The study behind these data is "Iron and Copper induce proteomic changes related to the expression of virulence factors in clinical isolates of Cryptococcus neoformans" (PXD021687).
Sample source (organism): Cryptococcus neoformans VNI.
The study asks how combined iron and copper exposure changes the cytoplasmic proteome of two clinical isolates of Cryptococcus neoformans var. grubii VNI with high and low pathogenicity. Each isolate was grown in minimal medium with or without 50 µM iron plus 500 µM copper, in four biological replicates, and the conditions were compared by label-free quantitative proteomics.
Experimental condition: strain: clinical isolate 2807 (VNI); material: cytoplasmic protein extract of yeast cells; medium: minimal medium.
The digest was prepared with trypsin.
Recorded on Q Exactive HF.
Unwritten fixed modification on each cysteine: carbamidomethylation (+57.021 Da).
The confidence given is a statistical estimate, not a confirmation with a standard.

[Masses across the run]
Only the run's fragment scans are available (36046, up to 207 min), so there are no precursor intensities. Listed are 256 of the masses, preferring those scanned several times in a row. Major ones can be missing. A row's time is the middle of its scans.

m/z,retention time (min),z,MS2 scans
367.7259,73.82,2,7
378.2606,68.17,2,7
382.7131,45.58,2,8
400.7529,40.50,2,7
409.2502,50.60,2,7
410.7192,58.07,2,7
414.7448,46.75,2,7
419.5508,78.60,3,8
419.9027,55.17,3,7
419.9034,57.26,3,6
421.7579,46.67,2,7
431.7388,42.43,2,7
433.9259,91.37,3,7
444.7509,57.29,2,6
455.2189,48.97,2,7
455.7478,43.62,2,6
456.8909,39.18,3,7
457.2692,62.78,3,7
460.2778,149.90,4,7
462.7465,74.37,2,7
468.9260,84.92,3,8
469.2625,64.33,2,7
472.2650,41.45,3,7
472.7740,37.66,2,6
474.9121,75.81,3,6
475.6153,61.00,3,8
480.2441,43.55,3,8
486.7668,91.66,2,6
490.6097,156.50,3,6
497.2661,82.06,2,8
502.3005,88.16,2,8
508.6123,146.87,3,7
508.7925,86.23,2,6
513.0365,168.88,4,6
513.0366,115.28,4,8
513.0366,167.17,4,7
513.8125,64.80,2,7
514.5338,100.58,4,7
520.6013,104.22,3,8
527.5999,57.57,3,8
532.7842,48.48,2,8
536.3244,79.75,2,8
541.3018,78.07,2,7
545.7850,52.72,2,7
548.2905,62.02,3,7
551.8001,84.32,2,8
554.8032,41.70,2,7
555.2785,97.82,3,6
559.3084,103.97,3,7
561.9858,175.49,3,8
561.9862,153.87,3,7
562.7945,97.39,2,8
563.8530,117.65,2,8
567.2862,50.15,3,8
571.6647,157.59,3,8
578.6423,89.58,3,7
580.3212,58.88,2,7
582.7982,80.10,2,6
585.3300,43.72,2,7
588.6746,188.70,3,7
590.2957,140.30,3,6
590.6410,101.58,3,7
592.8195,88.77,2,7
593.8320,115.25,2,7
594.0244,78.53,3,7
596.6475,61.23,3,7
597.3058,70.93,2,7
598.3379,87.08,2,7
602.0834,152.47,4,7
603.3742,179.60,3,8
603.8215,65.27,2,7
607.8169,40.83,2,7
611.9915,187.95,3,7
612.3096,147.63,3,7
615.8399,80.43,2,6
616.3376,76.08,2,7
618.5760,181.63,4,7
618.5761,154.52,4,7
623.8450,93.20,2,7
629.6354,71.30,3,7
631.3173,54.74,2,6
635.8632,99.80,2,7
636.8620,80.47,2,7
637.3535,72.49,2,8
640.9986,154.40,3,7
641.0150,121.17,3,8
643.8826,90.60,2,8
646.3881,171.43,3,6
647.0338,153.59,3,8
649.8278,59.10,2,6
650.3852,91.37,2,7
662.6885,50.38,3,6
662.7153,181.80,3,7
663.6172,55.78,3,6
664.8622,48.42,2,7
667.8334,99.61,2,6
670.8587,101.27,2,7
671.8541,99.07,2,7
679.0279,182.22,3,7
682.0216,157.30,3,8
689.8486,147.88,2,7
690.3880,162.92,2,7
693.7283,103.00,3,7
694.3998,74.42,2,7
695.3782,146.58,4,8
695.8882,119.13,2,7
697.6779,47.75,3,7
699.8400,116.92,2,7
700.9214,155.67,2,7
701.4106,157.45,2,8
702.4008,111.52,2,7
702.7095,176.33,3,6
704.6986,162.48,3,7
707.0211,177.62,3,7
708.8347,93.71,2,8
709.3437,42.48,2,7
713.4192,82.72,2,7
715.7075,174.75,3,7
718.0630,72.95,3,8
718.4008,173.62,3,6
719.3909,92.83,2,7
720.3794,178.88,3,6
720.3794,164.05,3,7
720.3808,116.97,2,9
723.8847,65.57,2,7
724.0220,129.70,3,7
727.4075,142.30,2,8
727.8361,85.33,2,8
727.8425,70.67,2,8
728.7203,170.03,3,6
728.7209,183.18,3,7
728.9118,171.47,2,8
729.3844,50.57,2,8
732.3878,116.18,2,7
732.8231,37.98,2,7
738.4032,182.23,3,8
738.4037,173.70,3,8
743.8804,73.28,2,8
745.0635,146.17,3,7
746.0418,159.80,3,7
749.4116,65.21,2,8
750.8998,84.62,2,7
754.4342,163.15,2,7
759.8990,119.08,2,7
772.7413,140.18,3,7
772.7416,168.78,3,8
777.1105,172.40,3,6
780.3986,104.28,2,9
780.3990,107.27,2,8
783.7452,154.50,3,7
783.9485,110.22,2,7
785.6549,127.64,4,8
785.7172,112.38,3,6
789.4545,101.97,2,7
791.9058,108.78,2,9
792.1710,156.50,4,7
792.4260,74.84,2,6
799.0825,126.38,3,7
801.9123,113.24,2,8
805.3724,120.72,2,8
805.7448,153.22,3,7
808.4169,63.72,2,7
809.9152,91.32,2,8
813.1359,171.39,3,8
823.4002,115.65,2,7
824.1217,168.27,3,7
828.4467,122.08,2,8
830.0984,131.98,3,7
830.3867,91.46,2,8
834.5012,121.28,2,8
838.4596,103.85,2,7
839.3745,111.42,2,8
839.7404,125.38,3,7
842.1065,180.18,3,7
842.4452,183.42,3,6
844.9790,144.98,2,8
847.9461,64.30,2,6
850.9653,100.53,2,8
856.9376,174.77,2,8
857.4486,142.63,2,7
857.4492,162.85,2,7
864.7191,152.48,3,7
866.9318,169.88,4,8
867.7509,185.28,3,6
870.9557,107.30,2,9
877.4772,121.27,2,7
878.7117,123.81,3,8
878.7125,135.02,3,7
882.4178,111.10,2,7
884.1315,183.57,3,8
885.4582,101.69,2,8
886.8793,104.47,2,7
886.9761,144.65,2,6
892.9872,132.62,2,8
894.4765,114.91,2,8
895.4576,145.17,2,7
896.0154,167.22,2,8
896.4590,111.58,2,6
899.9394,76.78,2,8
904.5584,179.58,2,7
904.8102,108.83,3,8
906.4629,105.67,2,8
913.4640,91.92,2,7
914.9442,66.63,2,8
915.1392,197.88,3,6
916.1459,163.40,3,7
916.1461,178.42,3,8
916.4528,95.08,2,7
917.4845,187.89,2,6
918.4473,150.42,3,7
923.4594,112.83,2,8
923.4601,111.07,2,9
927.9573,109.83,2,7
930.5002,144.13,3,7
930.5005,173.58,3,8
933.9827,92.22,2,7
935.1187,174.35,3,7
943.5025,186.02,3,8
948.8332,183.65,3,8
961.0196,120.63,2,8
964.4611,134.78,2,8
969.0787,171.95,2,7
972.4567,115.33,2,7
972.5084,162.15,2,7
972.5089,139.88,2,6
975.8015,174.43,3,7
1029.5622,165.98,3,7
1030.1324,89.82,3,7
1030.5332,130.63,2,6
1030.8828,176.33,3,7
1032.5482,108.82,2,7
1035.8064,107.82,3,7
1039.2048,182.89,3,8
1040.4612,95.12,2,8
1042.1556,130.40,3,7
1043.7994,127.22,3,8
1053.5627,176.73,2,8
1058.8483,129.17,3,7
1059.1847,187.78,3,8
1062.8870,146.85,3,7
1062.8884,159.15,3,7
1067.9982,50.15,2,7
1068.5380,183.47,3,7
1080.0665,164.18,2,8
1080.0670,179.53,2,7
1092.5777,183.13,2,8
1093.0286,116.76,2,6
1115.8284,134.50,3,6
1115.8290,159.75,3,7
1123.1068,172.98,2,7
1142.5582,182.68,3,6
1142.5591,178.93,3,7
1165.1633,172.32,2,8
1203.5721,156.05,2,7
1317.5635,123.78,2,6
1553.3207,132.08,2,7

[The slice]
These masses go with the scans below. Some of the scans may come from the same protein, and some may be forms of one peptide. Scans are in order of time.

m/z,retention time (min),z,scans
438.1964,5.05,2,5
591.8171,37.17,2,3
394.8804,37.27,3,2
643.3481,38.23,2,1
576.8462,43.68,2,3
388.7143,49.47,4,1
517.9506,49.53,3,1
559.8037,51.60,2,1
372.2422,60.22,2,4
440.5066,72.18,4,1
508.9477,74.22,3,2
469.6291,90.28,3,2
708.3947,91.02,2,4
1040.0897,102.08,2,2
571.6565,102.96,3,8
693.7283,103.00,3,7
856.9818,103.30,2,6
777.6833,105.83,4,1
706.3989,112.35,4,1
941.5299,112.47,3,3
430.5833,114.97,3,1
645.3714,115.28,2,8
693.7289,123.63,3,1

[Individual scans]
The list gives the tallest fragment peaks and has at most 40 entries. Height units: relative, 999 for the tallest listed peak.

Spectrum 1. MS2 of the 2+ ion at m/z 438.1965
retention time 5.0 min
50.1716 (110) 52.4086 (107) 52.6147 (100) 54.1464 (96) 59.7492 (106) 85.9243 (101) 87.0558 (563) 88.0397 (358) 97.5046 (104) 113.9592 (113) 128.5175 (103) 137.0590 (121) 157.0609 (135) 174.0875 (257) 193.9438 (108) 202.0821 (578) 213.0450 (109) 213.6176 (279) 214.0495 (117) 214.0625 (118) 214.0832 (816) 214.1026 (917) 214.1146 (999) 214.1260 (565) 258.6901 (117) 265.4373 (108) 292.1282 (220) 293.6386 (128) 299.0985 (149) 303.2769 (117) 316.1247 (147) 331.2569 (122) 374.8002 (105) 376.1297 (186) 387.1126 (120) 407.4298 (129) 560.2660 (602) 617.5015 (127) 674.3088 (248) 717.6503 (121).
Likeliest peptide: NSNPDNSK
P(correct): 0.75
Source protein: Large subunit ribosomal protein L18-A (CNAG_01224, J9VT96), if the peptide is right
Fragment annotation: a1 at 87.0558, imm D at 88.0397, a2 at 174.0875, b2 at 202.0821, b3-NH3 at 299.0985, b3 at 316.1247, y5 at 560.2660, y6 at 674.3088

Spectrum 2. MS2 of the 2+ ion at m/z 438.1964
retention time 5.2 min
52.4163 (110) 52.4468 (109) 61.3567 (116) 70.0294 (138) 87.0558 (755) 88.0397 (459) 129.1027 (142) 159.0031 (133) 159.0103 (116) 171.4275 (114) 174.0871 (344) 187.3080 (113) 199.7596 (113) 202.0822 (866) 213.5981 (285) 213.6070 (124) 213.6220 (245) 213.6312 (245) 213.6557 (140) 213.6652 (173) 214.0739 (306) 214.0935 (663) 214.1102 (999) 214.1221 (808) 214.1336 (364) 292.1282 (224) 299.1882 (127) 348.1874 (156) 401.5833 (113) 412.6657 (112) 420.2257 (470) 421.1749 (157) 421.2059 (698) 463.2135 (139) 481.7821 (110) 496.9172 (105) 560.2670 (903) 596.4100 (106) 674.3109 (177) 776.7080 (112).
Likeliest peptide: NSNPDNSK
P(correct): 0.98
Source protein: Large subunit ribosomal protein L18-A (CNAG_01224, J9VT96)
Fragment annotation: a1 at 87.0558, imm D at 88.0397, y1-H2O at 129.1027, a2 at 174.0871, b2 at 202.0822, y3 at 348.1874, y4 at 463.2135, y5 at 560.2670, y6 at 674.3109

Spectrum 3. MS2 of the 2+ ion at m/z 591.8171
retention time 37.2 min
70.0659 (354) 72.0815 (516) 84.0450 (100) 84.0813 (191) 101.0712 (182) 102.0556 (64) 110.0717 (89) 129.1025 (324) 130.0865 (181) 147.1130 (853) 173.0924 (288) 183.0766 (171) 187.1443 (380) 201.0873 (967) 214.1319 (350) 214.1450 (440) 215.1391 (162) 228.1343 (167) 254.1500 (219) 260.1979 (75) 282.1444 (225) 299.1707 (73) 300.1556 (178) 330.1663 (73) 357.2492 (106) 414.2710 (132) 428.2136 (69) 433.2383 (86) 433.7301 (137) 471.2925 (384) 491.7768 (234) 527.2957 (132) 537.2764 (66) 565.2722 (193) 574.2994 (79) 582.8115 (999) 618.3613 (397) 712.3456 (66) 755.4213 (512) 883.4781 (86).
Likeliest peptide: EAVQHFGGPLK
P(correct): 0.99
Source protein: Large subunit ribosomal protein L18-A (CNAG_01224, J9VT96)
Fragment annotation: imm P at 70.0659, imm V at 72.0815, imm E-H2O at 84.0450, imm K-NH3 at 84.0813, imm Q at 101.0712, a1 at 102.0556, imm H at 110.0717, y1-H2O at 129.1025, y1-NH3 at 130.0865, y1 at 147.1130, a2 at 173.0924, b2-H2O at 183.0766, b2 at 201.0873, VQ internal at 228.1343, y2 at 260.1979, b3-H2O at 282.1444, AVQ internal at 299.1707, b3 at 300.1556, y3 at 357.2492, y4 at 414.2710, b4 at 428.2136, y8-NH3++ at 433.7301, y5 at 471.2925, y9++ at 491.7768, y10++ at 527.2957, a5 at 537.2764, b5 at 565.2722, parent-H2O++ at 582.8115, y6 at 618.3613, b6 at 712.3456, y7 at 755.4213, y8 at 883.4781

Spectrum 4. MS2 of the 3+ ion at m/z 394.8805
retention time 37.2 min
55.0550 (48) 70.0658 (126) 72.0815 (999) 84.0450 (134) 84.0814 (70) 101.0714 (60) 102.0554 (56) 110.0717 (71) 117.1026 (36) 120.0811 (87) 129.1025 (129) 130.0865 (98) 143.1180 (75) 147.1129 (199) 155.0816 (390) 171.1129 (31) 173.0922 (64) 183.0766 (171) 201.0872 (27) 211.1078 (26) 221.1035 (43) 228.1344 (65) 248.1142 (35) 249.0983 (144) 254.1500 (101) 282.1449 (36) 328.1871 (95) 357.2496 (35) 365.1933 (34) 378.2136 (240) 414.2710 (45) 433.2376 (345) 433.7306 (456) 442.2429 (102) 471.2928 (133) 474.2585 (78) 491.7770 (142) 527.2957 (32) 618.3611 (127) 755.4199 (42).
The same neutral mass as scan 3, at another charge and at about the same time. Shared peaks include scan 3's y1, y3, y4, y5, y6, y7, y9++ and y10++.
Likeliest peptide: EAVQHFGGPLK
P(correct): 0.99
Source protein: Large subunit ribosomal protein L18-A (CNAG_01224, J9VT96)
Fragment annotation: imm P at 70.0658, imm V at 72.0815, imm E-H2O at 84.0450, imm K-NH3 at 84.0814, imm Q at 101.0714, a1 at 102.0554, imm H at 110.0717, imm F at 120.0811, y1-H2O at 129.1025, y1-NH3 at 130.0865, AV-CO internal at 143.1180, y1 at 147.1129, GP internal at 155.0816, AV internal at 171.1129, a2 at 173.0922, b2-H2O at 183.0766, b2 at 201.0872, VQ internal at 228.1344, b3-H2O at 282.1449, y9+++ at 328.1871, y3 at 357.2496, VQH internal at 365.1933, y7++ at 378.2136, y4 at 414.2710, y8-NH3++ at 433.7306, y8++ at 442.2429, y5 at 471.2928, y9++ at 491.7770, y10++ at 527.2957, y6 at 618.3611, y7 at 755.4199

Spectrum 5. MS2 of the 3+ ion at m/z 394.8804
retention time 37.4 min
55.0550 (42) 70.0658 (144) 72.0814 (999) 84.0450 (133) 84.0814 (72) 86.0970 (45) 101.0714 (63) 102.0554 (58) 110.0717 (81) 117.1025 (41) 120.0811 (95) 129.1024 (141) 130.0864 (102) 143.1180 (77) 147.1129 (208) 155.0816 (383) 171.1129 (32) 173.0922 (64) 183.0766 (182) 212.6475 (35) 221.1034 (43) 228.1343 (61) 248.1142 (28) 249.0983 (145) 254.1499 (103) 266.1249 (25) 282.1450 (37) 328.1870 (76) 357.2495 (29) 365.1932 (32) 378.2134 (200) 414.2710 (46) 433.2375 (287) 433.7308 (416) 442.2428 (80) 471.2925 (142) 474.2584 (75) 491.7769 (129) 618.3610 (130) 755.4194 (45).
Same neutral mass as scan 3, at another charge and at about the same time. Shared peaks include that scan's y1, y3, y4, y5, y6, y7 and y9++.
Likeliest peptide: EAVQHFGGPLK
P(correct): 0.99
Source protein: Large subunit ribosomal protein L18-A (CNAG_01224, J9VT96)
Fragment annotation: imm P at 70.0658, imm V at 72.0814, imm E-H2O at 84.0450, imm K-NH3 at 84.0814, imm L/I at 86.0970, imm Q at 101.0714, a1 at 102.0554, imm H at 110.0717, imm F at 120.0811, y1-H2O at 129.1024, y1-NH3 at 130.0864, AV-CO internal at 143.1180, y1 at 147.1129, GP internal at 155.0816, AV internal at 171.1129, a2 at 173.0922, b2-H2O at 183.0766, VQ internal at 228.1343, QH internal at 266.1249, b3-H2O at 282.1450, y9+++ at 328.1870, y3 at 357.2495, VQH internal at 365.1932, y7++ at 378.2134, y4 at 414.2710, y8-NH3++ at 433.7308, y8++ at 442.2428, y5 at 471.2925, y9++ at 491.7769, y6 at 618.3610, y7 at 755.4194

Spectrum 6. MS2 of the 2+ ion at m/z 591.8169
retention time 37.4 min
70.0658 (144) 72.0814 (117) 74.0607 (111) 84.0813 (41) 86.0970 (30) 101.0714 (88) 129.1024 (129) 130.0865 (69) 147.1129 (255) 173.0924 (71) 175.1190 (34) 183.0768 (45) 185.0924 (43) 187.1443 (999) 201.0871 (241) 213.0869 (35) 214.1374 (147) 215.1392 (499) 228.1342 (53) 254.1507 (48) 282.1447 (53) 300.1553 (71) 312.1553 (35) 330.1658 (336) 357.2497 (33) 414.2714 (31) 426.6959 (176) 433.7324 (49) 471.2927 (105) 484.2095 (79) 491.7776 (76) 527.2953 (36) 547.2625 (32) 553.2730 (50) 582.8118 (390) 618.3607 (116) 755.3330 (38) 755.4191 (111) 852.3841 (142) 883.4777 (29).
The same neutral mass as scan 5, at another charge and at about the same time. Recurring here: scan 5's y1, y3, y4, y5, y6, y7 and y9++.
Likeliest peptide: EAVQHFGGPLK
P(correct): 0.99
Source protein: Large subunit ribosomal protein L18-A (CNAG_01224, J9VT96)
Fragment annotation: imm P at 70.0658, imm V at 72.0814, imm K-NH3 at 84.0813, imm L/I at 86.0970, imm Q at 101.0714, y1-H2O at 129.1024, y1-NH3 at 130.0865, y1 at 147.1129, a2 at 173.0924, b2-H2O at 183.0768, b2 at 201.0871, VQ internal at 228.1342, b3-H2O at 282.1447, b3 at 300.1553, y3 at 357.2497, y4 at 414.2714, y8-NH3++ at 433.7324, y5 at 471.2927, y9++ at 491.7776, y10++ at 527.2953, b5-H2O at 547.2625, parent-H2O++ at 582.8118, y6 at 618.3607, y7 at 755.4191, y8 at 883.4777

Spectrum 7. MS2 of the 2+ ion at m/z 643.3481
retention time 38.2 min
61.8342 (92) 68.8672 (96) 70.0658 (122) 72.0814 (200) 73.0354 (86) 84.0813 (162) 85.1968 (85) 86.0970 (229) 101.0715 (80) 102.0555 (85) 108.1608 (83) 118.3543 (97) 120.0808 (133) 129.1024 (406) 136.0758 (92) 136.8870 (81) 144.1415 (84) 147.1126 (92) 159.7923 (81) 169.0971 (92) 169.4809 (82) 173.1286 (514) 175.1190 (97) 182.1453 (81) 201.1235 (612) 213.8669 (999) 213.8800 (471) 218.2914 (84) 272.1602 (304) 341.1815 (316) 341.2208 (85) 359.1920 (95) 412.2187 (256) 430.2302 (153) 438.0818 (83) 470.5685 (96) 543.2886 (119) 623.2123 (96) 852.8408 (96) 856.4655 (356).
Likeliest peptide: SLASAPAYQHLK
P(correct): 0.90
Source protein: Cytoplasmic protein (CNAG_06059, J9VVJ3)
Fragment annotation: imm P at 70.0658, imm K-NH3 at 84.0813, imm L/I at 86.0970, imm Q at 101.0715, y1-H2O at 129.1024, imm Y at 136.0758, y1 at 147.1126, AP internal at 169.0971, a2 at 173.1286, b2 at 201.1235, b3 at 272.1602, b4-H2O at 341.1815, b4 at 359.1920, b5-H2O at 412.2187, b5 at 430.2302, y10++ at 543.2886, y7 at 856.4655

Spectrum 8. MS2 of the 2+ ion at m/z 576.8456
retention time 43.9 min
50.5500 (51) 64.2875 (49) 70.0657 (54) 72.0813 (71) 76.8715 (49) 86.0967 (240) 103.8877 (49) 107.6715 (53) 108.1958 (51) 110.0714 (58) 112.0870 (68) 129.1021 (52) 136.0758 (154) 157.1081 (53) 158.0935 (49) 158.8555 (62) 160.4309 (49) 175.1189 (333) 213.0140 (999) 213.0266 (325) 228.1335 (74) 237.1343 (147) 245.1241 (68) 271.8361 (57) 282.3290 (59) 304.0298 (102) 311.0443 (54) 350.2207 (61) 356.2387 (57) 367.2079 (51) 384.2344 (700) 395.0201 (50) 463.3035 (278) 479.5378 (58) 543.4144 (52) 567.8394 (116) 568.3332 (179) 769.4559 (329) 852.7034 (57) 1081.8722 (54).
Likeliest peptide: INRPPISLSR
P(correct): 0.90
Source protein: Large subunit ribosomal protein L18-A (CNAG_01224, J9VT96)
Fragment annotation: imm P at 70.0657, imm L/I at 86.0967, imm R-NH3 at 112.0870, y1-H2O at 157.1081, y1-NH3 at 158.0935, y1 at 175.1189, b2 at 228.1335, y2-NH3 at 245.1241, a3 at 356.2387, b3-NH3 at 367.2079, b3 at 384.2344, parent-H2O++ at 567.8394, parent-NH3++ at 568.3332, y7 at 769.4559

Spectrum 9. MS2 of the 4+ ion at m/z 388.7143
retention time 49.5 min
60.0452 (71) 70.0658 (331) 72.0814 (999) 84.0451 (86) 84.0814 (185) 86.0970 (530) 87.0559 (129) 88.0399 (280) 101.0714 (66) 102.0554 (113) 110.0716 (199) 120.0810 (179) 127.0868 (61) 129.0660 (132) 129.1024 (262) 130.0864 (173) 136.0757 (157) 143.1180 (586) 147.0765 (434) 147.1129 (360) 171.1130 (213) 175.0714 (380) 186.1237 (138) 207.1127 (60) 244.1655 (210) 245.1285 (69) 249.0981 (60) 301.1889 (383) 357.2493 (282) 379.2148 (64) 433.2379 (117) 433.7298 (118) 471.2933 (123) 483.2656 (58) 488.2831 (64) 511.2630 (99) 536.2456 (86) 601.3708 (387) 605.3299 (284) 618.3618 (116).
Compared with scan 4, this peptide measures about 369.21 Da heavier. The peaks in common include that scan's y1, y3, y5 and y6.
Likeliest peptide: NVREAVQHFGGPLK
P(correct): 0.90
Source protein: Large subunit ribosomal protein L18-A (CNAG_01224, J9VT96)
Fragment annotation: imm P at 70.0658, imm V at 72.0814, imm E-H2O at 84.0451, imm K-NH3 at 84.0814, imm L/I at 86.0970, a1 at 87.0559, imm Q at 101.0714, imm E at 102.0554, imm H at 110.0716, imm F at 120.0810, y1-H2O at 129.1024, y1-NH3 at 130.0864, AV-CO internal at 143.1180, y1 at 147.1129, AV internal at 171.1130, a2 at 186.1237, y3 at 357.2493, y8-NH3++ at 433.7298, y5 at 471.2933, y9-NH3++ at 483.2656, y6 at 618.3618

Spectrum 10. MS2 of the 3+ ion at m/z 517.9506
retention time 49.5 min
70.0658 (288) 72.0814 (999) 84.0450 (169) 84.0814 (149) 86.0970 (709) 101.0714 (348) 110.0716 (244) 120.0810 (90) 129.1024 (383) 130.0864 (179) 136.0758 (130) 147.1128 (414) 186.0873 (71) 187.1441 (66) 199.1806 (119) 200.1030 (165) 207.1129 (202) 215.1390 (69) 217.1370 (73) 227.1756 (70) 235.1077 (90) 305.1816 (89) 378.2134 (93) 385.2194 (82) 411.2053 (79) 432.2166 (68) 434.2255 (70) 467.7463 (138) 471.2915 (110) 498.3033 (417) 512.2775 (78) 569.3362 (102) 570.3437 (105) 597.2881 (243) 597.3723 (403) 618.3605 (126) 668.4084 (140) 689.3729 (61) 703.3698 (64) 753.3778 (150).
Same neutral mass as scan 9, in a different charge state and at about the same time. Shared peaks include scan 9's y1, y5 and y6.
Likeliest peptide: NVREAVQHFGGPLK
P(correct): 0.90
Source protein: Large subunit ribosomal protein L18-A (CNAG_01224, J9VT96)
Fragment annotation: imm P at 70.0658, imm V at 72.0814, imm E-H2O at 84.0450, imm K-NH3 at 84.0814, imm L/I at 86.0970, imm Q at 101.0714, imm H at 110.0716, imm F at 120.0810, y1-H2O at 129.1024, y1-NH3 at 130.0864, y1 at 147.1128, y7++ at 378.2134, VRE internal at 385.2194, b8++ at 467.7463, y5 at 471.2915, parent-NH3+++ at 512.2775, y6 at 618.3605, b13++ at 703.3698

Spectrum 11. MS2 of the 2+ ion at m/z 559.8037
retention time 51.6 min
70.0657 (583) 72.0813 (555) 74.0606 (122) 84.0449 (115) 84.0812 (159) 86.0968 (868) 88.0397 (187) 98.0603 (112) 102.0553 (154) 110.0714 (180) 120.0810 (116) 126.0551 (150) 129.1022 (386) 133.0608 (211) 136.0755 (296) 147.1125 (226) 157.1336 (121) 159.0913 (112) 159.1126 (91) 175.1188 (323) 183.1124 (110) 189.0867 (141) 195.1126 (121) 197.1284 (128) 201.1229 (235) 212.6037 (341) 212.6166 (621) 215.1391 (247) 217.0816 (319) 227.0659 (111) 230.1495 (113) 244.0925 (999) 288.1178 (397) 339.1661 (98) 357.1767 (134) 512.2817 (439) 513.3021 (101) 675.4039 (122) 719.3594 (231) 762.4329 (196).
Likeliest peptide: DQLSGTSVAIK
P(correct): 0.65
Source protein: Mitogen-activated protein kinase HOG1 (HOG1, Q56R42), if the peptide is right
Fragment annotation: imm V at 72.0813, imm T at 74.0606, imm Q-NH3 at 84.0449, imm K-NH3 at 84.0812, imm L/I at 86.0968, a1 at 88.0397, y1-H2O at 129.1022, y1 at 147.1125, b2-NH3 at 227.0659, b2 at 244.0925, b3-H2O at 339.1661, b3 at 357.1767, y7 at 675.4039, y8 at 762.4329

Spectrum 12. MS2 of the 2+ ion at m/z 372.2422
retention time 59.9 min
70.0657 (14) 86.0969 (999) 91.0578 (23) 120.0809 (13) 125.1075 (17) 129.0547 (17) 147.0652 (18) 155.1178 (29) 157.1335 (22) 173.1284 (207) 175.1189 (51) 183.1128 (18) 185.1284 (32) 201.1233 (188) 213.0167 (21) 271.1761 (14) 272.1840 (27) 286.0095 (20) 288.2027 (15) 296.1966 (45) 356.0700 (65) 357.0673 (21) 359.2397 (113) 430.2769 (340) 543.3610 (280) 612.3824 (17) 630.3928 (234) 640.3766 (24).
Likeliest peptide: LSIAALR
P(correct): 0.99
Source protein: Large subunit ribosomal protein L18-A (CNAG_01224, J9VT96)
Fragment annotation: imm L/I at 86.0969, IA-CO internal at 157.1335, a2 at 173.1284, y1 at 175.1189, b2-H2O at 183.1128, IA internal at 185.1284, b2 at 201.1233, y2-NH3 at 271.1761, y5++ at 272.1840, y2 at 288.2027, b3-H2O at 296.1966, y3 at 359.2397, y4 at 430.2769, y5 at 543.3610, y6-H2O at 612.3824, y6 at 630.3928

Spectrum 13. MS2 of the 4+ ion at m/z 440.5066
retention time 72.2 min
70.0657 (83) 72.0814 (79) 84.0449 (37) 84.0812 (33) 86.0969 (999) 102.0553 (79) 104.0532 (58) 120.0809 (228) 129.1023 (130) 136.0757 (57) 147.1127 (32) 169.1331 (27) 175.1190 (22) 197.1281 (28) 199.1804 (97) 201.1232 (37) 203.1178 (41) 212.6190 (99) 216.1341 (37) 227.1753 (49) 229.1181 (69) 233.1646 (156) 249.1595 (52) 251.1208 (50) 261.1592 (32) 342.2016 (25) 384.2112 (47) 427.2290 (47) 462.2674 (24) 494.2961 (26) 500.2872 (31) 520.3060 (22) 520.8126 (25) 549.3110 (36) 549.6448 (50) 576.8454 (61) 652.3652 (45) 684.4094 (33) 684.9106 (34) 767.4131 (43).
Likeliest peptide: LFMSKINRPPISLSR
P(correct): 0.99
Source protein: Large subunit ribosomal protein L18-A (CNAG_01224, J9VT96)
Fragment annotation: imm P at 70.0657, imm K-NH3 at 84.0812, imm L/I at 86.0969, imm M at 104.0532, imm F at 120.0809, y1 at 175.1190, IS internal at 201.1232, SK internal at 216.1341, a2 at 233.1646, b2 at 261.1592, y4 at 462.2674, y13+++ at 500.2872, y9++ at 520.3060, y9++ isotope at 520.8126, y14+++ at 549.3110, y14+++ isotope at 549.6448, y10++ at 576.8454, y12++ at 684.4094, y12++ isotope at 684.9106

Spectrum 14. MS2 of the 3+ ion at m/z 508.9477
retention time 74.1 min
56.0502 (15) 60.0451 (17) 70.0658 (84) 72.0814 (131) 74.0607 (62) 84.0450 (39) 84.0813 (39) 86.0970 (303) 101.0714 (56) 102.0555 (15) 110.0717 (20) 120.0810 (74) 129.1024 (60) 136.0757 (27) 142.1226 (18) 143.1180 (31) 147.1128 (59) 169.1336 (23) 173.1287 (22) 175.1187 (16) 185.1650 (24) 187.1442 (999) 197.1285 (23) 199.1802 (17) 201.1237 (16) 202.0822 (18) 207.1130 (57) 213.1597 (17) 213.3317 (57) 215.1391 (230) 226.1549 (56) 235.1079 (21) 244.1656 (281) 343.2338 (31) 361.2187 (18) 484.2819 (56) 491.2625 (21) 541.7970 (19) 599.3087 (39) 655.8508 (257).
Likeliest peptide: TILDDERLPEVPK
P(correct): 0.99
Source protein: Large subunit ribosomal protein L18-A (CNAG_01224, J9VT96)
Fragment annotation: imm P at 70.0658, imm V at 72.0814, y1++ at 74.0607, imm E-H2O at 84.0450, imm K-NH3 at 84.0813, imm L/I at 86.0970, imm E at 102.0555, y1-H2O at 129.1024, y1 at 147.1128, a2 at 187.1442, b2-H2O at 197.1285, b2 at 215.1391, y2-H2O at 226.1549, y2 at 244.1656, y3 at 343.2338, y8++ at 484.2819, y9++ at 541.7970, y10++ at 599.3087, y11++ at 655.8508

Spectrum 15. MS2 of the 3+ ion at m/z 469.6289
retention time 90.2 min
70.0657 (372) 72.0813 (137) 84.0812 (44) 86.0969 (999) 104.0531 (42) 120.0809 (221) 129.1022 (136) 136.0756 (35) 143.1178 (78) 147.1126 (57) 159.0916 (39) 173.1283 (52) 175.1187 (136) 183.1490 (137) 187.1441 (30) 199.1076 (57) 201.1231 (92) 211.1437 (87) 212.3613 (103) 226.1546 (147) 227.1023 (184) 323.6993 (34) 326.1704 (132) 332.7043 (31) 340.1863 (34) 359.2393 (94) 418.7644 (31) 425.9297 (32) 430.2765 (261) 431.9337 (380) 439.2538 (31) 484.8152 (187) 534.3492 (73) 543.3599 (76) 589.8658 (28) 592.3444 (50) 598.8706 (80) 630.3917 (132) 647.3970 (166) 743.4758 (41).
Relative to scan 12, the neutral mass is about 663.40 Da heavier. The peaks in common include scan 12's y1, y3, y4, y5 and y6.
Likeliest peptide: LPEVPKLSIAALR
P(correct): 0.99
Source protein: Large subunit ribosomal protein L18-A (CNAG_01224, J9VT96)
Fragment annotation: imm P at 70.0657, imm V at 72.0813, imm K-NH3 at 84.0812, imm L/I at 86.0969, LS-CO internal at 173.1283, y1 at 175.1187, a2 at 183.1490, PE-CO internal at 199.1076, LS internal at 201.1231, b2 at 211.1437, PK internal at 226.1546, PE internal at 227.1023, b6-H2O++ at 323.6993, PEV internal at 326.1704, b6++ at 332.7043, b3 at 340.1863, y3 at 359.2393, y4 at 430.2765, y12+++ at 431.9337, b4 at 439.2538, y9++ at 484.8152, y10++ at 534.3492, y5 at 543.3599, y11-H2O++ at 589.8658, y11++ at 598.8706, y6 at 630.3917, y12++ at 647.3970, y7 at 743.4758

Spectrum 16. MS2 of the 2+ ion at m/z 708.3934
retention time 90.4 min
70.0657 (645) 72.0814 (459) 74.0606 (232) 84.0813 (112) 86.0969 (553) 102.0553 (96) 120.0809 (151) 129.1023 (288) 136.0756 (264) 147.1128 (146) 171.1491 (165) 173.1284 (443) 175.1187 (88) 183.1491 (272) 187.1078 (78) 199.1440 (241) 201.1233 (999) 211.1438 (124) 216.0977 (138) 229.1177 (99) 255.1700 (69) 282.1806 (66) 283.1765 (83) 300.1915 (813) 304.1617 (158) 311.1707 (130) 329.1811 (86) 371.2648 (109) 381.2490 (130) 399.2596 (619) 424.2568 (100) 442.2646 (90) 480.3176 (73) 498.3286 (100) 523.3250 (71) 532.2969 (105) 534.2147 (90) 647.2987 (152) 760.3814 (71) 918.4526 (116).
Likeliest peptide: TVVVVGTILDDER
P(correct): 0.99
Source protein: Large subunit ribosomal protein L18-A (CNAG_01224, J9VT96)
Fragment annotation: imm V at 72.0814, a1 at 74.0606, imm L/I at 86.0969, imm E at 102.0553, VV-CO internal at 171.1491, a2 at 173.1284, y1 at 175.1187, VV internal at 199.1440, b2 at 201.1233, LD internal at 229.1177, b3-H2O at 282.1806, b3 at 300.1915, y2 at 304.1617, a4 at 371.2648, b4-H2O at 381.2490, b4 at 399.2596, b5-H2O at 480.3176, b5 at 498.3286, y4 at 534.2147, y5 at 647.2987, y6 at 760.3814, y8 at 918.4526

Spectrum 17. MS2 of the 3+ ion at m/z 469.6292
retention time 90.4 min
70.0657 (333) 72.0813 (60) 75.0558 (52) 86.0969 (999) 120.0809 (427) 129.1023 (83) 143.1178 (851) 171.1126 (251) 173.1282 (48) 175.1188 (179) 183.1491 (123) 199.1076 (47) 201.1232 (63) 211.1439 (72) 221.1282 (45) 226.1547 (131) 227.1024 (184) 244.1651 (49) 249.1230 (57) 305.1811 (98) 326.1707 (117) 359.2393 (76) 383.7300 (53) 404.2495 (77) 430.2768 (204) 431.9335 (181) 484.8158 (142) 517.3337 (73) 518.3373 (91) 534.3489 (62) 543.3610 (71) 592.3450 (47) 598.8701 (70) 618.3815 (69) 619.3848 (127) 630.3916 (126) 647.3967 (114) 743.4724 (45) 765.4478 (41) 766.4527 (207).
The same precursor as scan 15 and at about the same time. Recurring here: scan 15's y5, y6, y7, y9++, y10++, y11++, y12++ and y12+++.
Likeliest peptide: LPEVPKLSIAALR
P(correct): 0.99
Source protein: Large subunit ribosomal protein L18-A (CNAG_01224, J9VT96)
Fragment annotation: imm P at 70.0657, imm V at 72.0813, imm L/I at 86.0969, LS-CO internal at 173.1282, y1 at 175.1188, a2 at 183.1491, PE-CO internal at 199.1076, LS internal at 201.1232, b2 at 211.1439, PK internal at 226.1547, PE internal at 227.1024, PEV internal at 326.1707, y3 at 359.2393, y4 at 430.2768, y12+++ at 431.9335, y9++ at 484.8158, y10++ at 534.3489, y5 at 543.3610, y11++ at 598.8701, y6 at 630.3916, y12++ at 647.3967, y7 at 743.4724
Likely co-fragmented peptide: GIFTLVTGK [z=2] - b2 at 171.1126, y3 at 305.1811, y4 at 404.2495, y5 at 517.3337, y6 at 618.3815, y7 at 765.4478

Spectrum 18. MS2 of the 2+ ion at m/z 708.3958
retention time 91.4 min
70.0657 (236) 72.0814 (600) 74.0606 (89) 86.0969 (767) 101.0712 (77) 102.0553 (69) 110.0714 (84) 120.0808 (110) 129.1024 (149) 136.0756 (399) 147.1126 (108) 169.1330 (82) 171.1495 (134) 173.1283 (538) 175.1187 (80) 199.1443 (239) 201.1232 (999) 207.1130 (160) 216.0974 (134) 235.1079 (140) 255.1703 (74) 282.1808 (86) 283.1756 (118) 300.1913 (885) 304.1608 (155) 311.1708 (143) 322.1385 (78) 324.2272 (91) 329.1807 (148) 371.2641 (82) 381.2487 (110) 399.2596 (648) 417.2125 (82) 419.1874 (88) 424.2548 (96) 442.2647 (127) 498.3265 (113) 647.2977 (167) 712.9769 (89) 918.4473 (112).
Same precursor as scan 16. Shared peaks include that scan's b2, b3, b4, b5, y1, y2, y5 and y8.
Likeliest peptide: TVVVVGTILDDER
P(correct): 0.90
Source protein: Large subunit ribosomal protein L18-A (CNAG_01224, J9VT96)
Fragment annotation: imm V at 72.0814, a1 at 74.0606, imm L/I at 86.0969, imm E at 102.0553, VV-CO internal at 171.1495, a2 at 173.1283, y1 at 175.1187, VV internal at 199.1443, b2 at 201.1232, b3-H2O at 282.1808, b3 at 300.1913, y2 at 304.1608, a4 at 371.2641, b4-H2O at 381.2487, b4 at 399.2596, y3 at 419.1874, b5 at 498.3265, y5 at 647.2977, y8 at 918.4473

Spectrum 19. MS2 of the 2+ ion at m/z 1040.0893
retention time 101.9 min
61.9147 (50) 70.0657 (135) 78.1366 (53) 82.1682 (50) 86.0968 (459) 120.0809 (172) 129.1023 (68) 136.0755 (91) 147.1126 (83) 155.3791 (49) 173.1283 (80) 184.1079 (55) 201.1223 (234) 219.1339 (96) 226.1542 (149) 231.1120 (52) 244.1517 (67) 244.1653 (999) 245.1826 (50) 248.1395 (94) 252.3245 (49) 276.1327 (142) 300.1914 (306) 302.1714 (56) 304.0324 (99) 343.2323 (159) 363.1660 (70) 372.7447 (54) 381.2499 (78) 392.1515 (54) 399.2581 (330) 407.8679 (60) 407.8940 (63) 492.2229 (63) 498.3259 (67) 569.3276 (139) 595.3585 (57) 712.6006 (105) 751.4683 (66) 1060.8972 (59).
Compared with scan 14, this peptide measures about 554.34 Da heavier. Recurring here: that scan's y1, y2 and y3.
Likeliest peptide: TVVVVGTILDDERLPEVPK
P(correct): 0.90
Source protein: Large subunit ribosomal protein L18-A (CNAG_01224, J9VT96)
Fragment annotation: imm P at 70.0657, imm L/I at 86.0968, y1-H2O at 129.1023, y1 at 147.1126, a2 at 173.1283, b2 at 201.1223, y2-H2O at 226.1542, y2 at 244.1653, b3 at 300.1914, y3 at 343.2323, b4-H2O at 381.2499, b4 at 399.2581, b5 at 498.3259, y5 at 569.3276, b8-H2O at 751.4683

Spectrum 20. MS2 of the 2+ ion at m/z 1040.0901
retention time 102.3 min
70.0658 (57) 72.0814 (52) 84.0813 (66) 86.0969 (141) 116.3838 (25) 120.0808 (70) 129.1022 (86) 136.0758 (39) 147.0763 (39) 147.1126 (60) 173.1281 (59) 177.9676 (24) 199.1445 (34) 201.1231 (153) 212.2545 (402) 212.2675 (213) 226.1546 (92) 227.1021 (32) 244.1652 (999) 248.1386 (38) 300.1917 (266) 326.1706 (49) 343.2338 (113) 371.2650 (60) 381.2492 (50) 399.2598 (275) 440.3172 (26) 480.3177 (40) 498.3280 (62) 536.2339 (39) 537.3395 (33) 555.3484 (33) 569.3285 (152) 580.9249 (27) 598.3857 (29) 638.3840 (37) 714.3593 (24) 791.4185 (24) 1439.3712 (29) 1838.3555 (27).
The same precursor as scan 19 and at about the same time. Recurring here: scan 19's b2, b3, b4, b5, y1, y2, y3 and y5.
Likeliest peptide: TVVVVGTILDDERLPEVPK
P(correct): 0.99
Source protein: Large subunit ribosomal protein L18-A (CNAG_01224, J9VT96)
Fragment annotation: imm P at 70.0658, imm V at 72.0814, imm K-NH3 at 84.0813, imm L/I at 86.0969, y1-H2O at 129.1022, y1 at 147.1126, a2 at 173.1281, VV internal at 199.1445, b2 at 201.1231, y2-H2O at 226.1546, PE internal at 227.1021, y2 at 244.1652, b3 at 300.1917, PEV internal at 326.1706, y3 at 343.2338, a4 at 371.2650, b4-H2O at 381.2492, b4 at 399.2598, b5-H2O at 480.3177, b5 at 498.3280, b6-H2O at 537.3395, b6 at 555.3484, y5 at 569.3285, b7-H2O at 638.3840

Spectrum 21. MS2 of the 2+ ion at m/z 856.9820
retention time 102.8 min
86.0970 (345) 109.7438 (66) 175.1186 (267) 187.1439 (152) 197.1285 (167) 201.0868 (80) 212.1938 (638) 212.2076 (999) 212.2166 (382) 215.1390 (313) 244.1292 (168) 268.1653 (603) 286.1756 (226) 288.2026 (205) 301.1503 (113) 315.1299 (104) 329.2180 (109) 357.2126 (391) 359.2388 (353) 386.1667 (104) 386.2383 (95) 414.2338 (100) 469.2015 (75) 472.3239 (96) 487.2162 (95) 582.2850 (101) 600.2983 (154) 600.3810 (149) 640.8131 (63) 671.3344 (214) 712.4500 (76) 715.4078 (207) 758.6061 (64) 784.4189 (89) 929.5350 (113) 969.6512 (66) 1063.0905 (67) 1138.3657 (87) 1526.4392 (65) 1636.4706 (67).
Likeliest peptide: ITAAGGEALTLDQLALR
P(correct): 0.99
Source protein: Large subunit ribosomal protein L18-A (CNAG_01224, J9VT96)
Fragment annotation: imm L/I at 86.0970, y1 at 175.1186, a2 at 187.1439, b2-H2O at 197.1285, EA internal at 201.0868, b2 at 215.1390, TAA internal at 244.1292, b3-H2O at 268.1653, b3 at 286.1756, y2 at 288.2026, TAAG internal at 301.1503, AGGE internal at 315.1299, a4 at 329.2180, b4 at 357.2126, y3 at 359.2388, a5 at 386.2383, b5 at 414.2338, y4 at 472.3239, b7-H2O at 582.2850, b7 at 600.2983, y5 at 600.3810, b8 at 671.3344, y6 at 715.4078, b9 at 784.4189, y8 at 929.5350

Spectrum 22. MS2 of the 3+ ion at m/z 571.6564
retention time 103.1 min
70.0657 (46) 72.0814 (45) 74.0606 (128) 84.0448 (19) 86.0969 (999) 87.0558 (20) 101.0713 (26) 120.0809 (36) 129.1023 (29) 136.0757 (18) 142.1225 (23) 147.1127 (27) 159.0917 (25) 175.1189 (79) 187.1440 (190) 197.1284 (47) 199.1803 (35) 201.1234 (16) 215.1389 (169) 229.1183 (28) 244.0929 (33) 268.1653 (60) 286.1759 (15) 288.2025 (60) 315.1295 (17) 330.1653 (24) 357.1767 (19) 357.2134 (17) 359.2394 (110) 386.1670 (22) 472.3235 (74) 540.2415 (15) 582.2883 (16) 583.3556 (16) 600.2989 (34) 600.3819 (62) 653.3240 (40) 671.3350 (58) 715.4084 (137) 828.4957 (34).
Same neutral mass as scan 21, in a different charge state and at about the same time. The peaks in common include scan 21's b7, b8, y1, y2, y3, y4, y5 and y6.
Likeliest peptide: ITAAGGEALTLDQLALR
P(correct): 0.99
Source protein: Large subunit ribosomal protein L18-A (CNAG_01224, J9VT96)
Fragment annotation: imm T at 74.0606, imm E-H2O at 84.0448, imm L/I at 86.0969, imm Q at 101.0713, y1 at 175.1189, a2 at 187.1440, b2-H2O at 197.1284, LD-CO internal at 201.1234, b2 at 215.1389, LD internal at 229.1183, DQ internal at 244.0929, b3-H2O at 268.1653, b3 at 286.1759, y2 at 288.2025, AGGE internal at 315.1295, TLD internal at 330.1653, LDQ internal at 357.1767, b4 at 357.2134, y3 at 359.2394, y4 at 472.3235, b7-H2O at 582.2883, y5-NH3 at 583.3556, b7 at 600.2989, y5 at 600.3819, b8-H2O at 653.3240, b8 at 671.3350, y6 at 715.4084, y7 at 828.4957

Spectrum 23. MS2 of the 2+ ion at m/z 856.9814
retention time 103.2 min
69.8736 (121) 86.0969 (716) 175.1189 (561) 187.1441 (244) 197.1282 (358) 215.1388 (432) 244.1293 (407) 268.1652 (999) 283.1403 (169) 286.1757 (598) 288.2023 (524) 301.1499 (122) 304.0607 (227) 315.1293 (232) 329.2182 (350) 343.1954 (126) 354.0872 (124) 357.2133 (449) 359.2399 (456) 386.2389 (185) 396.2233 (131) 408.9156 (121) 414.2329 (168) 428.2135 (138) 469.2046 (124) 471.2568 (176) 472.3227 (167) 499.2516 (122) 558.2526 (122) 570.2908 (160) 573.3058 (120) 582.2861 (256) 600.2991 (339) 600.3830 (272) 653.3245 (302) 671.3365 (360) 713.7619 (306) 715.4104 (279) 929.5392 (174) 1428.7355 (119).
The same neutral mass as scan 22, in a different charge state and at about the same time. Recurring here: scan 22's b7, b8, y1, y2, y3, y4, y5 and y6.
Likeliest peptide: ITAAGGEALTLDQLALR
P(correct): 0.99
Source protein: Large subunit ribosomal protein L18-A (CNAG_01224, J9VT96)
Fragment annotation: imm L/I at 86.0969, y1 at 175.1189, a2 at 187.1441, b2-H2O at 197.1282, b2 at 215.1388, TAA internal at 244.1293, b3-H2O at 268.1652, b3 at 286.1757, y2 at 288.2023, TAAG internal at 301.1499, AGGE internal at 315.1293, a4 at 329.2182, b4 at 357.2133, y3 at 359.2399, a5 at 386.2389, b5-H2O at 396.2233, b5 at 414.2329, DQLA internal at 428.2135, b6 at 471.2568, y4 at 472.3227, b7-H2O at 582.2861, b7 at 600.2991, y5 at 600.3830, b8-H2O at 653.3245, b8 at 671.3365, y6 at 715.4104, y8 at 929.5392

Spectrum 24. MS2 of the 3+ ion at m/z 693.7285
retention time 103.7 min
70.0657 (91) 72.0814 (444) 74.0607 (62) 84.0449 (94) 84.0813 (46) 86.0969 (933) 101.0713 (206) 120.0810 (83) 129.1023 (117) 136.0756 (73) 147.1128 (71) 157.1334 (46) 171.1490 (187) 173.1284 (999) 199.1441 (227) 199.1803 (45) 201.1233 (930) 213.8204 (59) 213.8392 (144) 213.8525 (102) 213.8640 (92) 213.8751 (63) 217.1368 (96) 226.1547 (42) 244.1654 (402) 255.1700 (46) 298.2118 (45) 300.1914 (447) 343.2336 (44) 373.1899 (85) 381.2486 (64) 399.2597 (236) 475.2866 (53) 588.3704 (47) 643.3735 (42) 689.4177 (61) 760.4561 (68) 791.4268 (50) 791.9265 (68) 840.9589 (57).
Same neutral mass as scan 19, in a different charge state, but 2 min later. The peaks in common include scan 19's b2, b3, b4, y1, y2 and y3.
Likeliest peptide: TVVVVGTILDDERLPEVPK
P(correct): 0.90
Source protein: Large subunit ribosomal protein L18-A (CNAG_01224, J9VT96)
Fragment annotation: imm P at 70.0657, imm V at 72.0814, y1++ at 74.0607, imm E-H2O at 84.0449, imm K-NH3 at 84.0813, imm L/I at 86.0969, y1-H2O at 129.1023, y1 at 147.1128, VV-CO internal at 171.1490, a2 at 173.1284, VV internal at 199.1441, b2 at 201.1233, y2-H2O at 226.1547, y2 at 244.1654, VVV internal at 298.2118, b3 at 300.1914, y3 at 343.2336, b4-H2O at 381.2486, b4 at 399.2597, y14++ at 791.4268, y14++ isotope at 791.9265, y15++ at 840.9589

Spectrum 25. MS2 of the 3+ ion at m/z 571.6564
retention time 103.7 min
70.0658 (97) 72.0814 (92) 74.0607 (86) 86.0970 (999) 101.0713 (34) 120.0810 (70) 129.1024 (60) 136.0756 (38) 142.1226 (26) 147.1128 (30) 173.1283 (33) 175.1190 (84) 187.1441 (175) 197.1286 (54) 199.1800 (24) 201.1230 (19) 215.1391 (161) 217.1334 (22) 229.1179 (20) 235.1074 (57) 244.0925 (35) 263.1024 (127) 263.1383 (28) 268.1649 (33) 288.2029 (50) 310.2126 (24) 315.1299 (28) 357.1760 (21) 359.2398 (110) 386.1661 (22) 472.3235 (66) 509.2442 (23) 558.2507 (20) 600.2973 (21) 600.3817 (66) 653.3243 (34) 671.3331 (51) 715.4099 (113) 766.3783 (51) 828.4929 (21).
Same precursor as scan 22. The peaks in common include scan 22's b8, y1, y2, y3, y4, y5, y6 and y7.
Likeliest peptide: ITAAGGEALTLDQLALR
P(correct): 0.99
Source protein: Large subunit ribosomal protein L18-A (CNAG_01224, J9VT96)
Fragment annotation: imm T at 74.0607, imm L/I at 86.0970, imm Q at 101.0713, y1 at 175.1190, a2 at 187.1441, b2-H2O at 197.1286, LD-CO internal at 201.1230, b2 at 215.1391, LD internal at 229.1179, DQ internal at 244.0925, b3-H2O at 268.1649, y2 at 288.2029, AGGE internal at 315.1299, LDQ internal at 357.1760, y3 at 359.2398, y4 at 472.3235, b7 at 600.2973, y5 at 600.3817, b8-H2O at 653.3243, b8 at 671.3331, y6 at 715.4099, y7 at 828.4929

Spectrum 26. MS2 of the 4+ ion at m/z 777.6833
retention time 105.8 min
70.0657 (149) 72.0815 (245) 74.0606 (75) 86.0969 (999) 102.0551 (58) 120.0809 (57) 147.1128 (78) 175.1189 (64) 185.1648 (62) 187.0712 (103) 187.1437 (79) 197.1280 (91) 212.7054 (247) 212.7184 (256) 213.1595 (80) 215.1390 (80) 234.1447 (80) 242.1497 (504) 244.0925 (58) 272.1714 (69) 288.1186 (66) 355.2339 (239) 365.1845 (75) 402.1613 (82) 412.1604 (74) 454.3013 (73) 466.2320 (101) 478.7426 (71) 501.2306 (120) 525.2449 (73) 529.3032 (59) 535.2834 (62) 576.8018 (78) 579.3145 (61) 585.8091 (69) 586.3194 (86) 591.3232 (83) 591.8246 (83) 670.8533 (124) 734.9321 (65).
Likeliest peptide: ERITAAGGEALTLDQLALRAPTGSNTVLLR
P(correct): 0.60
Source protein: Large subunit ribosomal protein L18-A (CNAG_01224, J9VT96), if the peptide is right
Fragment annotation: imm P at 70.0657, imm V at 72.0815, imm T at 74.0606, imm L/I at 86.0969, a1 at 102.0551, y1 at 175.1189, GGE internal at 244.0925, b10++ at 478.7426, y10++ at 529.3032, b11++ at 535.2834, b12-H2O++ at 576.8018, b12++ at 585.8091, y14++ at 734.9321

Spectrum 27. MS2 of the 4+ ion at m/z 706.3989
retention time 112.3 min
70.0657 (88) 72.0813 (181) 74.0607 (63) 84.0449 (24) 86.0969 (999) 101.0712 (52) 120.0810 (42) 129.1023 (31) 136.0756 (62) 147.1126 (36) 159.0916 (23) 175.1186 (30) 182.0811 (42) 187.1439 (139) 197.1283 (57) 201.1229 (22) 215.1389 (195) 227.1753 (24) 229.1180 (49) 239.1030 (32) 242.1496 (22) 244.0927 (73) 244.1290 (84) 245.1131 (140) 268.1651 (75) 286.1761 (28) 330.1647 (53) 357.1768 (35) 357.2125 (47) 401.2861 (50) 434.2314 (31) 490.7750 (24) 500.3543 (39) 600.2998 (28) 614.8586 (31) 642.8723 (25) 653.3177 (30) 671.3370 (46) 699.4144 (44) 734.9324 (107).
Compared with scan 21, this peptide measures about 1109.62 Da heavier. Shared peaks include scan 21's b2, b3, b4, b7, b8 and y1.
Likeliest peptide: ITAAGGEALTLDQLALRAPTGSNTVLLR
P(correct): 0.90
Source protein: Large subunit ribosomal protein L18-A (CNAG_01224, J9VT96)
Fragment annotation: imm P at 70.0657, imm V at 72.0813, imm T at 74.0607, imm E-H2O at 84.0449, imm L/I at 86.0969, imm Q at 101.0712, y1 at 175.1186, a2 at 187.1439, b2-H2O at 197.1283, TV internal at 201.1229, b2 at 215.1389, LL internal at 227.1753, LD internal at 229.1180, QL internal at 242.1496, DQ internal at 244.0927, TAA internal at 244.1290, b3-H2O at 268.1651, b3 at 286.1761, TLD internal at 330.1647, LDQ internal at 357.1768, b4 at 357.2125, y3 at 401.2861, y4 at 500.3543, b7 at 600.2998, y12++ at 642.8723, b8-H2O at 653.3177, b8 at 671.3370, y13++ at 699.4144, y14++ at 734.9324

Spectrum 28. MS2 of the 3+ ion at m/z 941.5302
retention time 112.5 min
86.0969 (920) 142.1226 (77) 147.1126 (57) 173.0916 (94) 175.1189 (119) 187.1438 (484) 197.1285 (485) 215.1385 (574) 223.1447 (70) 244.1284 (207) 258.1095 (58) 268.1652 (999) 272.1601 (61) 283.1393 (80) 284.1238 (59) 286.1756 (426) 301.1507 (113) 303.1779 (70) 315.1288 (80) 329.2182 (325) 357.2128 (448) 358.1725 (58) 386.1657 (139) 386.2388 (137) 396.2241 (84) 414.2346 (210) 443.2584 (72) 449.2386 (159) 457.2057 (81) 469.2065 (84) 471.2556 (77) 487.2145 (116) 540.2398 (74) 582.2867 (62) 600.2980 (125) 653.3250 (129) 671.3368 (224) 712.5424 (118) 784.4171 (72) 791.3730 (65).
Same neutral mass as scan 27, in a different charge state and at about the same time. The peaks in common include scan 27's b2, b3, b4, b7, b8 and y1.
Likeliest peptide: ITAAGGEALTLDQLALRAPTGSNTVLLR
P(correct): 0.90
Source protein: Large subunit ribosomal protein L18-A (CNAG_01224, J9VT96)
Fragment annotation: imm L/I at 86.0969, TA internal at 173.0916, y1 at 175.1189, a2 at 187.1438, b2-H2O at 197.1285, b2 at 215.1385, TAA internal at 244.1284, GEA internal at 258.1095, b3-H2O at 268.1652, b3 at 286.1756, TAAG internal at 301.1507, AGGE internal at 315.1288, a4 at 329.2182, b4 at 357.2128, a5 at 386.2388, b5-H2O at 396.2241, b5 at 414.2346, a6 at 443.2584, PTGSN internal at 457.2057, b6 at 471.2556, b7-H2O at 582.2867, b7 at 600.2980, b8-H2O at 653.3250, b8 at 671.3368, b9 at 784.4171

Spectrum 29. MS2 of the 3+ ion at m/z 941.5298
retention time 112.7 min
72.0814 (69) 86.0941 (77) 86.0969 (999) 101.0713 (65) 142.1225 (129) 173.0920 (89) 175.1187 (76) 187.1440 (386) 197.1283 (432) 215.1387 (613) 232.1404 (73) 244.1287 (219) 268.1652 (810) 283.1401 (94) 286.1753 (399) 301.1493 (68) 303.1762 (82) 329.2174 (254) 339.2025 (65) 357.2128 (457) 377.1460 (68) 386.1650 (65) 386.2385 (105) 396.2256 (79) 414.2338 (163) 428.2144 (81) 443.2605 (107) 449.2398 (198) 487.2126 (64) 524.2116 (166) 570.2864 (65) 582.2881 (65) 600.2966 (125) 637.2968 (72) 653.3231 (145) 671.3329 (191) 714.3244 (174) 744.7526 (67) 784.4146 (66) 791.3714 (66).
Same neutral mass as scan 27, in a different charge state and at about the same time. Recurring here: that scan's b2, b3, b4, b7, b8 and y1.
Likeliest peptide: ITAAGGEALTLDQLALRAPTGSNTVLLR
P(correct): 0.90
Source protein: Large subunit ribosomal protein L18-A (CNAG_01224, J9VT96)
Fragment annotation: imm V at 72.0814, imm L/I at 86.0969, imm Q at 101.0713, TA internal at 173.0920, y1 at 175.1187, a2 at 187.1440, b2-H2O at 197.1283, b2 at 215.1387, TAA internal at 244.1287, b3-H2O at 268.1652, b3 at 286.1753, TAAG internal at 301.1493, a4 at 329.2174, b4-H2O at 339.2025, b4 at 357.2128, a5 at 386.2385, b5-H2O at 396.2256, b5 at 414.2338, DQLA internal at 428.2144, b7-H2O at 582.2881, b7 at 600.2966, b8-H2O at 653.3231, b8 at 671.3329, b9 at 784.4146

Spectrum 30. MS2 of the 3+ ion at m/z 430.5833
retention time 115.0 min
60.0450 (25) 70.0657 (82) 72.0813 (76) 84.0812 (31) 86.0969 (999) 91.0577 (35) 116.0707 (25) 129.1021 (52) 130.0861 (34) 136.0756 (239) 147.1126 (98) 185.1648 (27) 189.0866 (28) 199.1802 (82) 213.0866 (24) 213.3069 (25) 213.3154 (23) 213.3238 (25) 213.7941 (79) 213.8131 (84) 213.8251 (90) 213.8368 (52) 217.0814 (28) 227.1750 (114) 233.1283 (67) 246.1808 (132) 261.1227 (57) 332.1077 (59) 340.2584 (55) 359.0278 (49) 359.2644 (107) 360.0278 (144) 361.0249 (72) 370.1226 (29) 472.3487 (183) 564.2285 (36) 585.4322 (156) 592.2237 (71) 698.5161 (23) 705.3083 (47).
Likeliest peptide: SEDPYLLLLVK
P(correct): 0.99
Source protein: Large subunit ribosomal protein L18-A (CNAG_01224, J9VT96)
Fragment annotation: a1 at 60.0450, imm P at 70.0657, imm V at 72.0813, imm K-NH3 at 84.0812, imm L/I at 86.0969, y1-H2O at 129.1021, y1-NH3 at 130.0861, imm Y at 136.0756, y1 at 147.1126, a2 at 189.0866, LL-CO internal at 199.1802, DP internal at 213.0866, b2 at 217.0814, LL internal at 227.1750, PY-CO internal at 233.1283, y2 at 246.1808, PY internal at 261.1227, b3 at 332.1077, LLL internal at 340.2584, y3 at 359.2644, y4 at 472.3487, a5 at 564.2285, y5 at 585.4322, b5 at 592.2237, y6 at 698.5161, b6 at 705.3083

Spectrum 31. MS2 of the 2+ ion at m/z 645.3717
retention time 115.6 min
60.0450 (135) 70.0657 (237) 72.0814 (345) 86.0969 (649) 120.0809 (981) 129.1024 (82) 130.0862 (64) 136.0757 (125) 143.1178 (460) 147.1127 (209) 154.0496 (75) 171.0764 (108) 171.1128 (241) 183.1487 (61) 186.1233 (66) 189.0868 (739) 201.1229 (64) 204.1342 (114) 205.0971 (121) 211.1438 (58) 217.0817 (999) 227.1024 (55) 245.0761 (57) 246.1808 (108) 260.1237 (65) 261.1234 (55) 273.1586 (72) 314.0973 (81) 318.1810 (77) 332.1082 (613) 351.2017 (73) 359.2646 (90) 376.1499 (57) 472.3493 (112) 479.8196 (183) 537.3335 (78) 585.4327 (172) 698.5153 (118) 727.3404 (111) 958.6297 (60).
The same neutral mass as scan 30, in a different charge state. Recurring here: scan 30's b2, b3, y1, y2, y3, y4, y5 and y6.
Likeliest peptide: SEDPYLLLLVK
P(correct): 0.99
Source protein: Large subunit ribosomal protein L18-A (CNAG_01224, J9VT96)
Fragment annotation: a1 at 60.0450, imm P at 70.0657, imm V at 72.0814, imm L/I at 86.0969, y1-H2O at 129.1024, y1-NH3 at 130.0862, imm Y at 136.0757, y1 at 147.1127, a2 at 189.0868, b2 at 217.0817, ED internal at 245.0761, y2 at 246.1808, PY internal at 261.1234, b3-H2O at 314.0973, b3 at 332.1082, y3 at 359.2646, DPY internal at 376.1499, y4 at 472.3493, y8++ at 479.8196, y9++ at 537.3335, y5 at 585.4327, y6 at 698.5153, y8 at 958.6297

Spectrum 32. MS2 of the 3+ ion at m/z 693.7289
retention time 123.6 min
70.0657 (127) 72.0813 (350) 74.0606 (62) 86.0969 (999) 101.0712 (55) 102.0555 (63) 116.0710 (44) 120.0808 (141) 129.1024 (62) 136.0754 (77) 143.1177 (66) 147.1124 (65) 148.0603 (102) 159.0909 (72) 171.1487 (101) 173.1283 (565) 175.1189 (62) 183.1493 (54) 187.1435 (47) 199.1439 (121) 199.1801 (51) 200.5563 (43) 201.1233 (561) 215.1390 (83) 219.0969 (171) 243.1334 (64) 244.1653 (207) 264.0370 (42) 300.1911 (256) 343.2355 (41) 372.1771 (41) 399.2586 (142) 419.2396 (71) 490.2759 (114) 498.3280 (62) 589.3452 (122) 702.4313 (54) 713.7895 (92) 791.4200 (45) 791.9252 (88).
The same neutral mass as scan 20, at another charge, but 21 min later. Shared peaks include scan 20's b2, b3, b4, b5, y1, y2 and y3.
Likeliest peptide: TVVVVGTILDDERLPEVPK
P(correct): 0.90
Source protein: Large subunit ribosomal protein L18-A (CNAG_01224, J9VT96)
Fragment annotation: imm P at 70.0657, imm V at 72.0813, y1++ at 74.0606, imm L/I at 86.0969, imm E at 102.0555, y1-H2O at 129.1024, y1 at 147.1124, VV-CO internal at 171.1487, a2 at 173.1283, TI-CO internal at 187.1435, VV internal at 199.1439, b2 at 201.1233, TI internal at 215.1390, y2 at 244.1653, b3 at 300.1911, y3 at 343.2355, b4 at 399.2586, b5 at 498.3280, y14++ at 791.4200

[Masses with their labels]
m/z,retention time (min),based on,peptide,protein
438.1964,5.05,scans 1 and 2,NSNPDNSK,Large subunit ribosomal protein L18-A (J9VT96)
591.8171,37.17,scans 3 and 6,EAVQHFGGPLK,Large subunit ribosomal protein L18-A (J9VT96)
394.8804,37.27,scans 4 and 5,EAVQHFGGPLK,Large subunit ribosomal protein L18-A (J9VT96)
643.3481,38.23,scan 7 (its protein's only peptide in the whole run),SLASAPAYQHLK,Cytoplasmic protein (J9VVJ3) (rests on one peptide)
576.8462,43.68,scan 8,INRPPISLSR,Large subunit ribosomal protein L18-A (J9VT96)
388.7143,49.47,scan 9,NVREAVQHFGGPLK,Large subunit ribosomal protein L18-A (J9VT96)
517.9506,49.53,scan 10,NVREAVQHFGGPLK,Large subunit ribosomal protein L18-A (J9VT96)
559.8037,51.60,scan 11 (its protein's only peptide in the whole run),DQLSGTSVAIK (uncertain),"HOG1, if the peptide is right (rests on one peptide)"
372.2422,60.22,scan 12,LSIAALR,Large subunit ribosomal protein L18-A (J9VT96)
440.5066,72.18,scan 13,LFMSKINRPPISLSR,Large subunit ribosomal protein L18-A (J9VT96)
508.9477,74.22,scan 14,TILDDERLPEVPK,Large subunit ribosomal protein L18-A (J9VT96)
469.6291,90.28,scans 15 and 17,LPEVPKLSIAALR,Large subunit ribosomal protein L18-A (J9VT96)
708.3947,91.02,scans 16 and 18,TVVVVGTILDDER,Large subunit ribosomal protein L18-A (J9VT96)
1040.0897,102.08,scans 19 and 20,TVVVVGTILDDERLPEVPK,Large subunit ribosomal protein L18-A (J9VT96)
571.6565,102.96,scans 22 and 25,ITAAGGEALTLDQLALR,Large subunit ribosomal protein L18-A (J9VT96)
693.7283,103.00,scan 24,TVVVVGTILDDERLPEVPK,Large subunit ribosomal protein L18-A (J9VT96)
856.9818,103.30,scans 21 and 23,ITAAGGEALTLDQLALR,Large subunit ribosomal protein L18-A (J9VT96)
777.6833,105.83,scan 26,ERITAAGGEALTLDQLALRAPTGSNTVLLR (uncertain),"Large subunit ribosomal protein L18-A (J9VT96), if the peptide is right"
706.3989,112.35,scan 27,ITAAGGEALTLDQLALRAPTGSNTVLLR,Large subunit ribosomal protein L18-A (J9VT96)
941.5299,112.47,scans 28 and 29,ITAAGGEALTLDQLALRAPTGSNTVLLR,Large subunit ribosomal protein L18-A (J9VT96)
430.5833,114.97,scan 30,SEDPYLLLLVK,Large subunit ribosomal protein L18-A (J9VT96)
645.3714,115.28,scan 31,SEDPYLLLLVK,Large subunit ribosomal protein L18-A (J9VT96)
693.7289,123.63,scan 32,TVVVVGTILDDERLPEVPK,Large subunit ribosomal protein L18-A (J9VT96)

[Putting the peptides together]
- Scans 2, 3, 4, 5, 6, 8, 9, 10, 12, 13, 14, 15, 16, 17, 18, 19, 20, 21, 22, 23, 24, 25, 27, 28, 29, 30, 31 and 32: 13 peptides of Large subunit ribosomal protein L18-A (CNAG_01224, J9VT96). These scans cover residues 20-30, 51-65, 72-105, 114-141 and 145-158 of its 190 residues. Scans 1 and 26 may belong here too.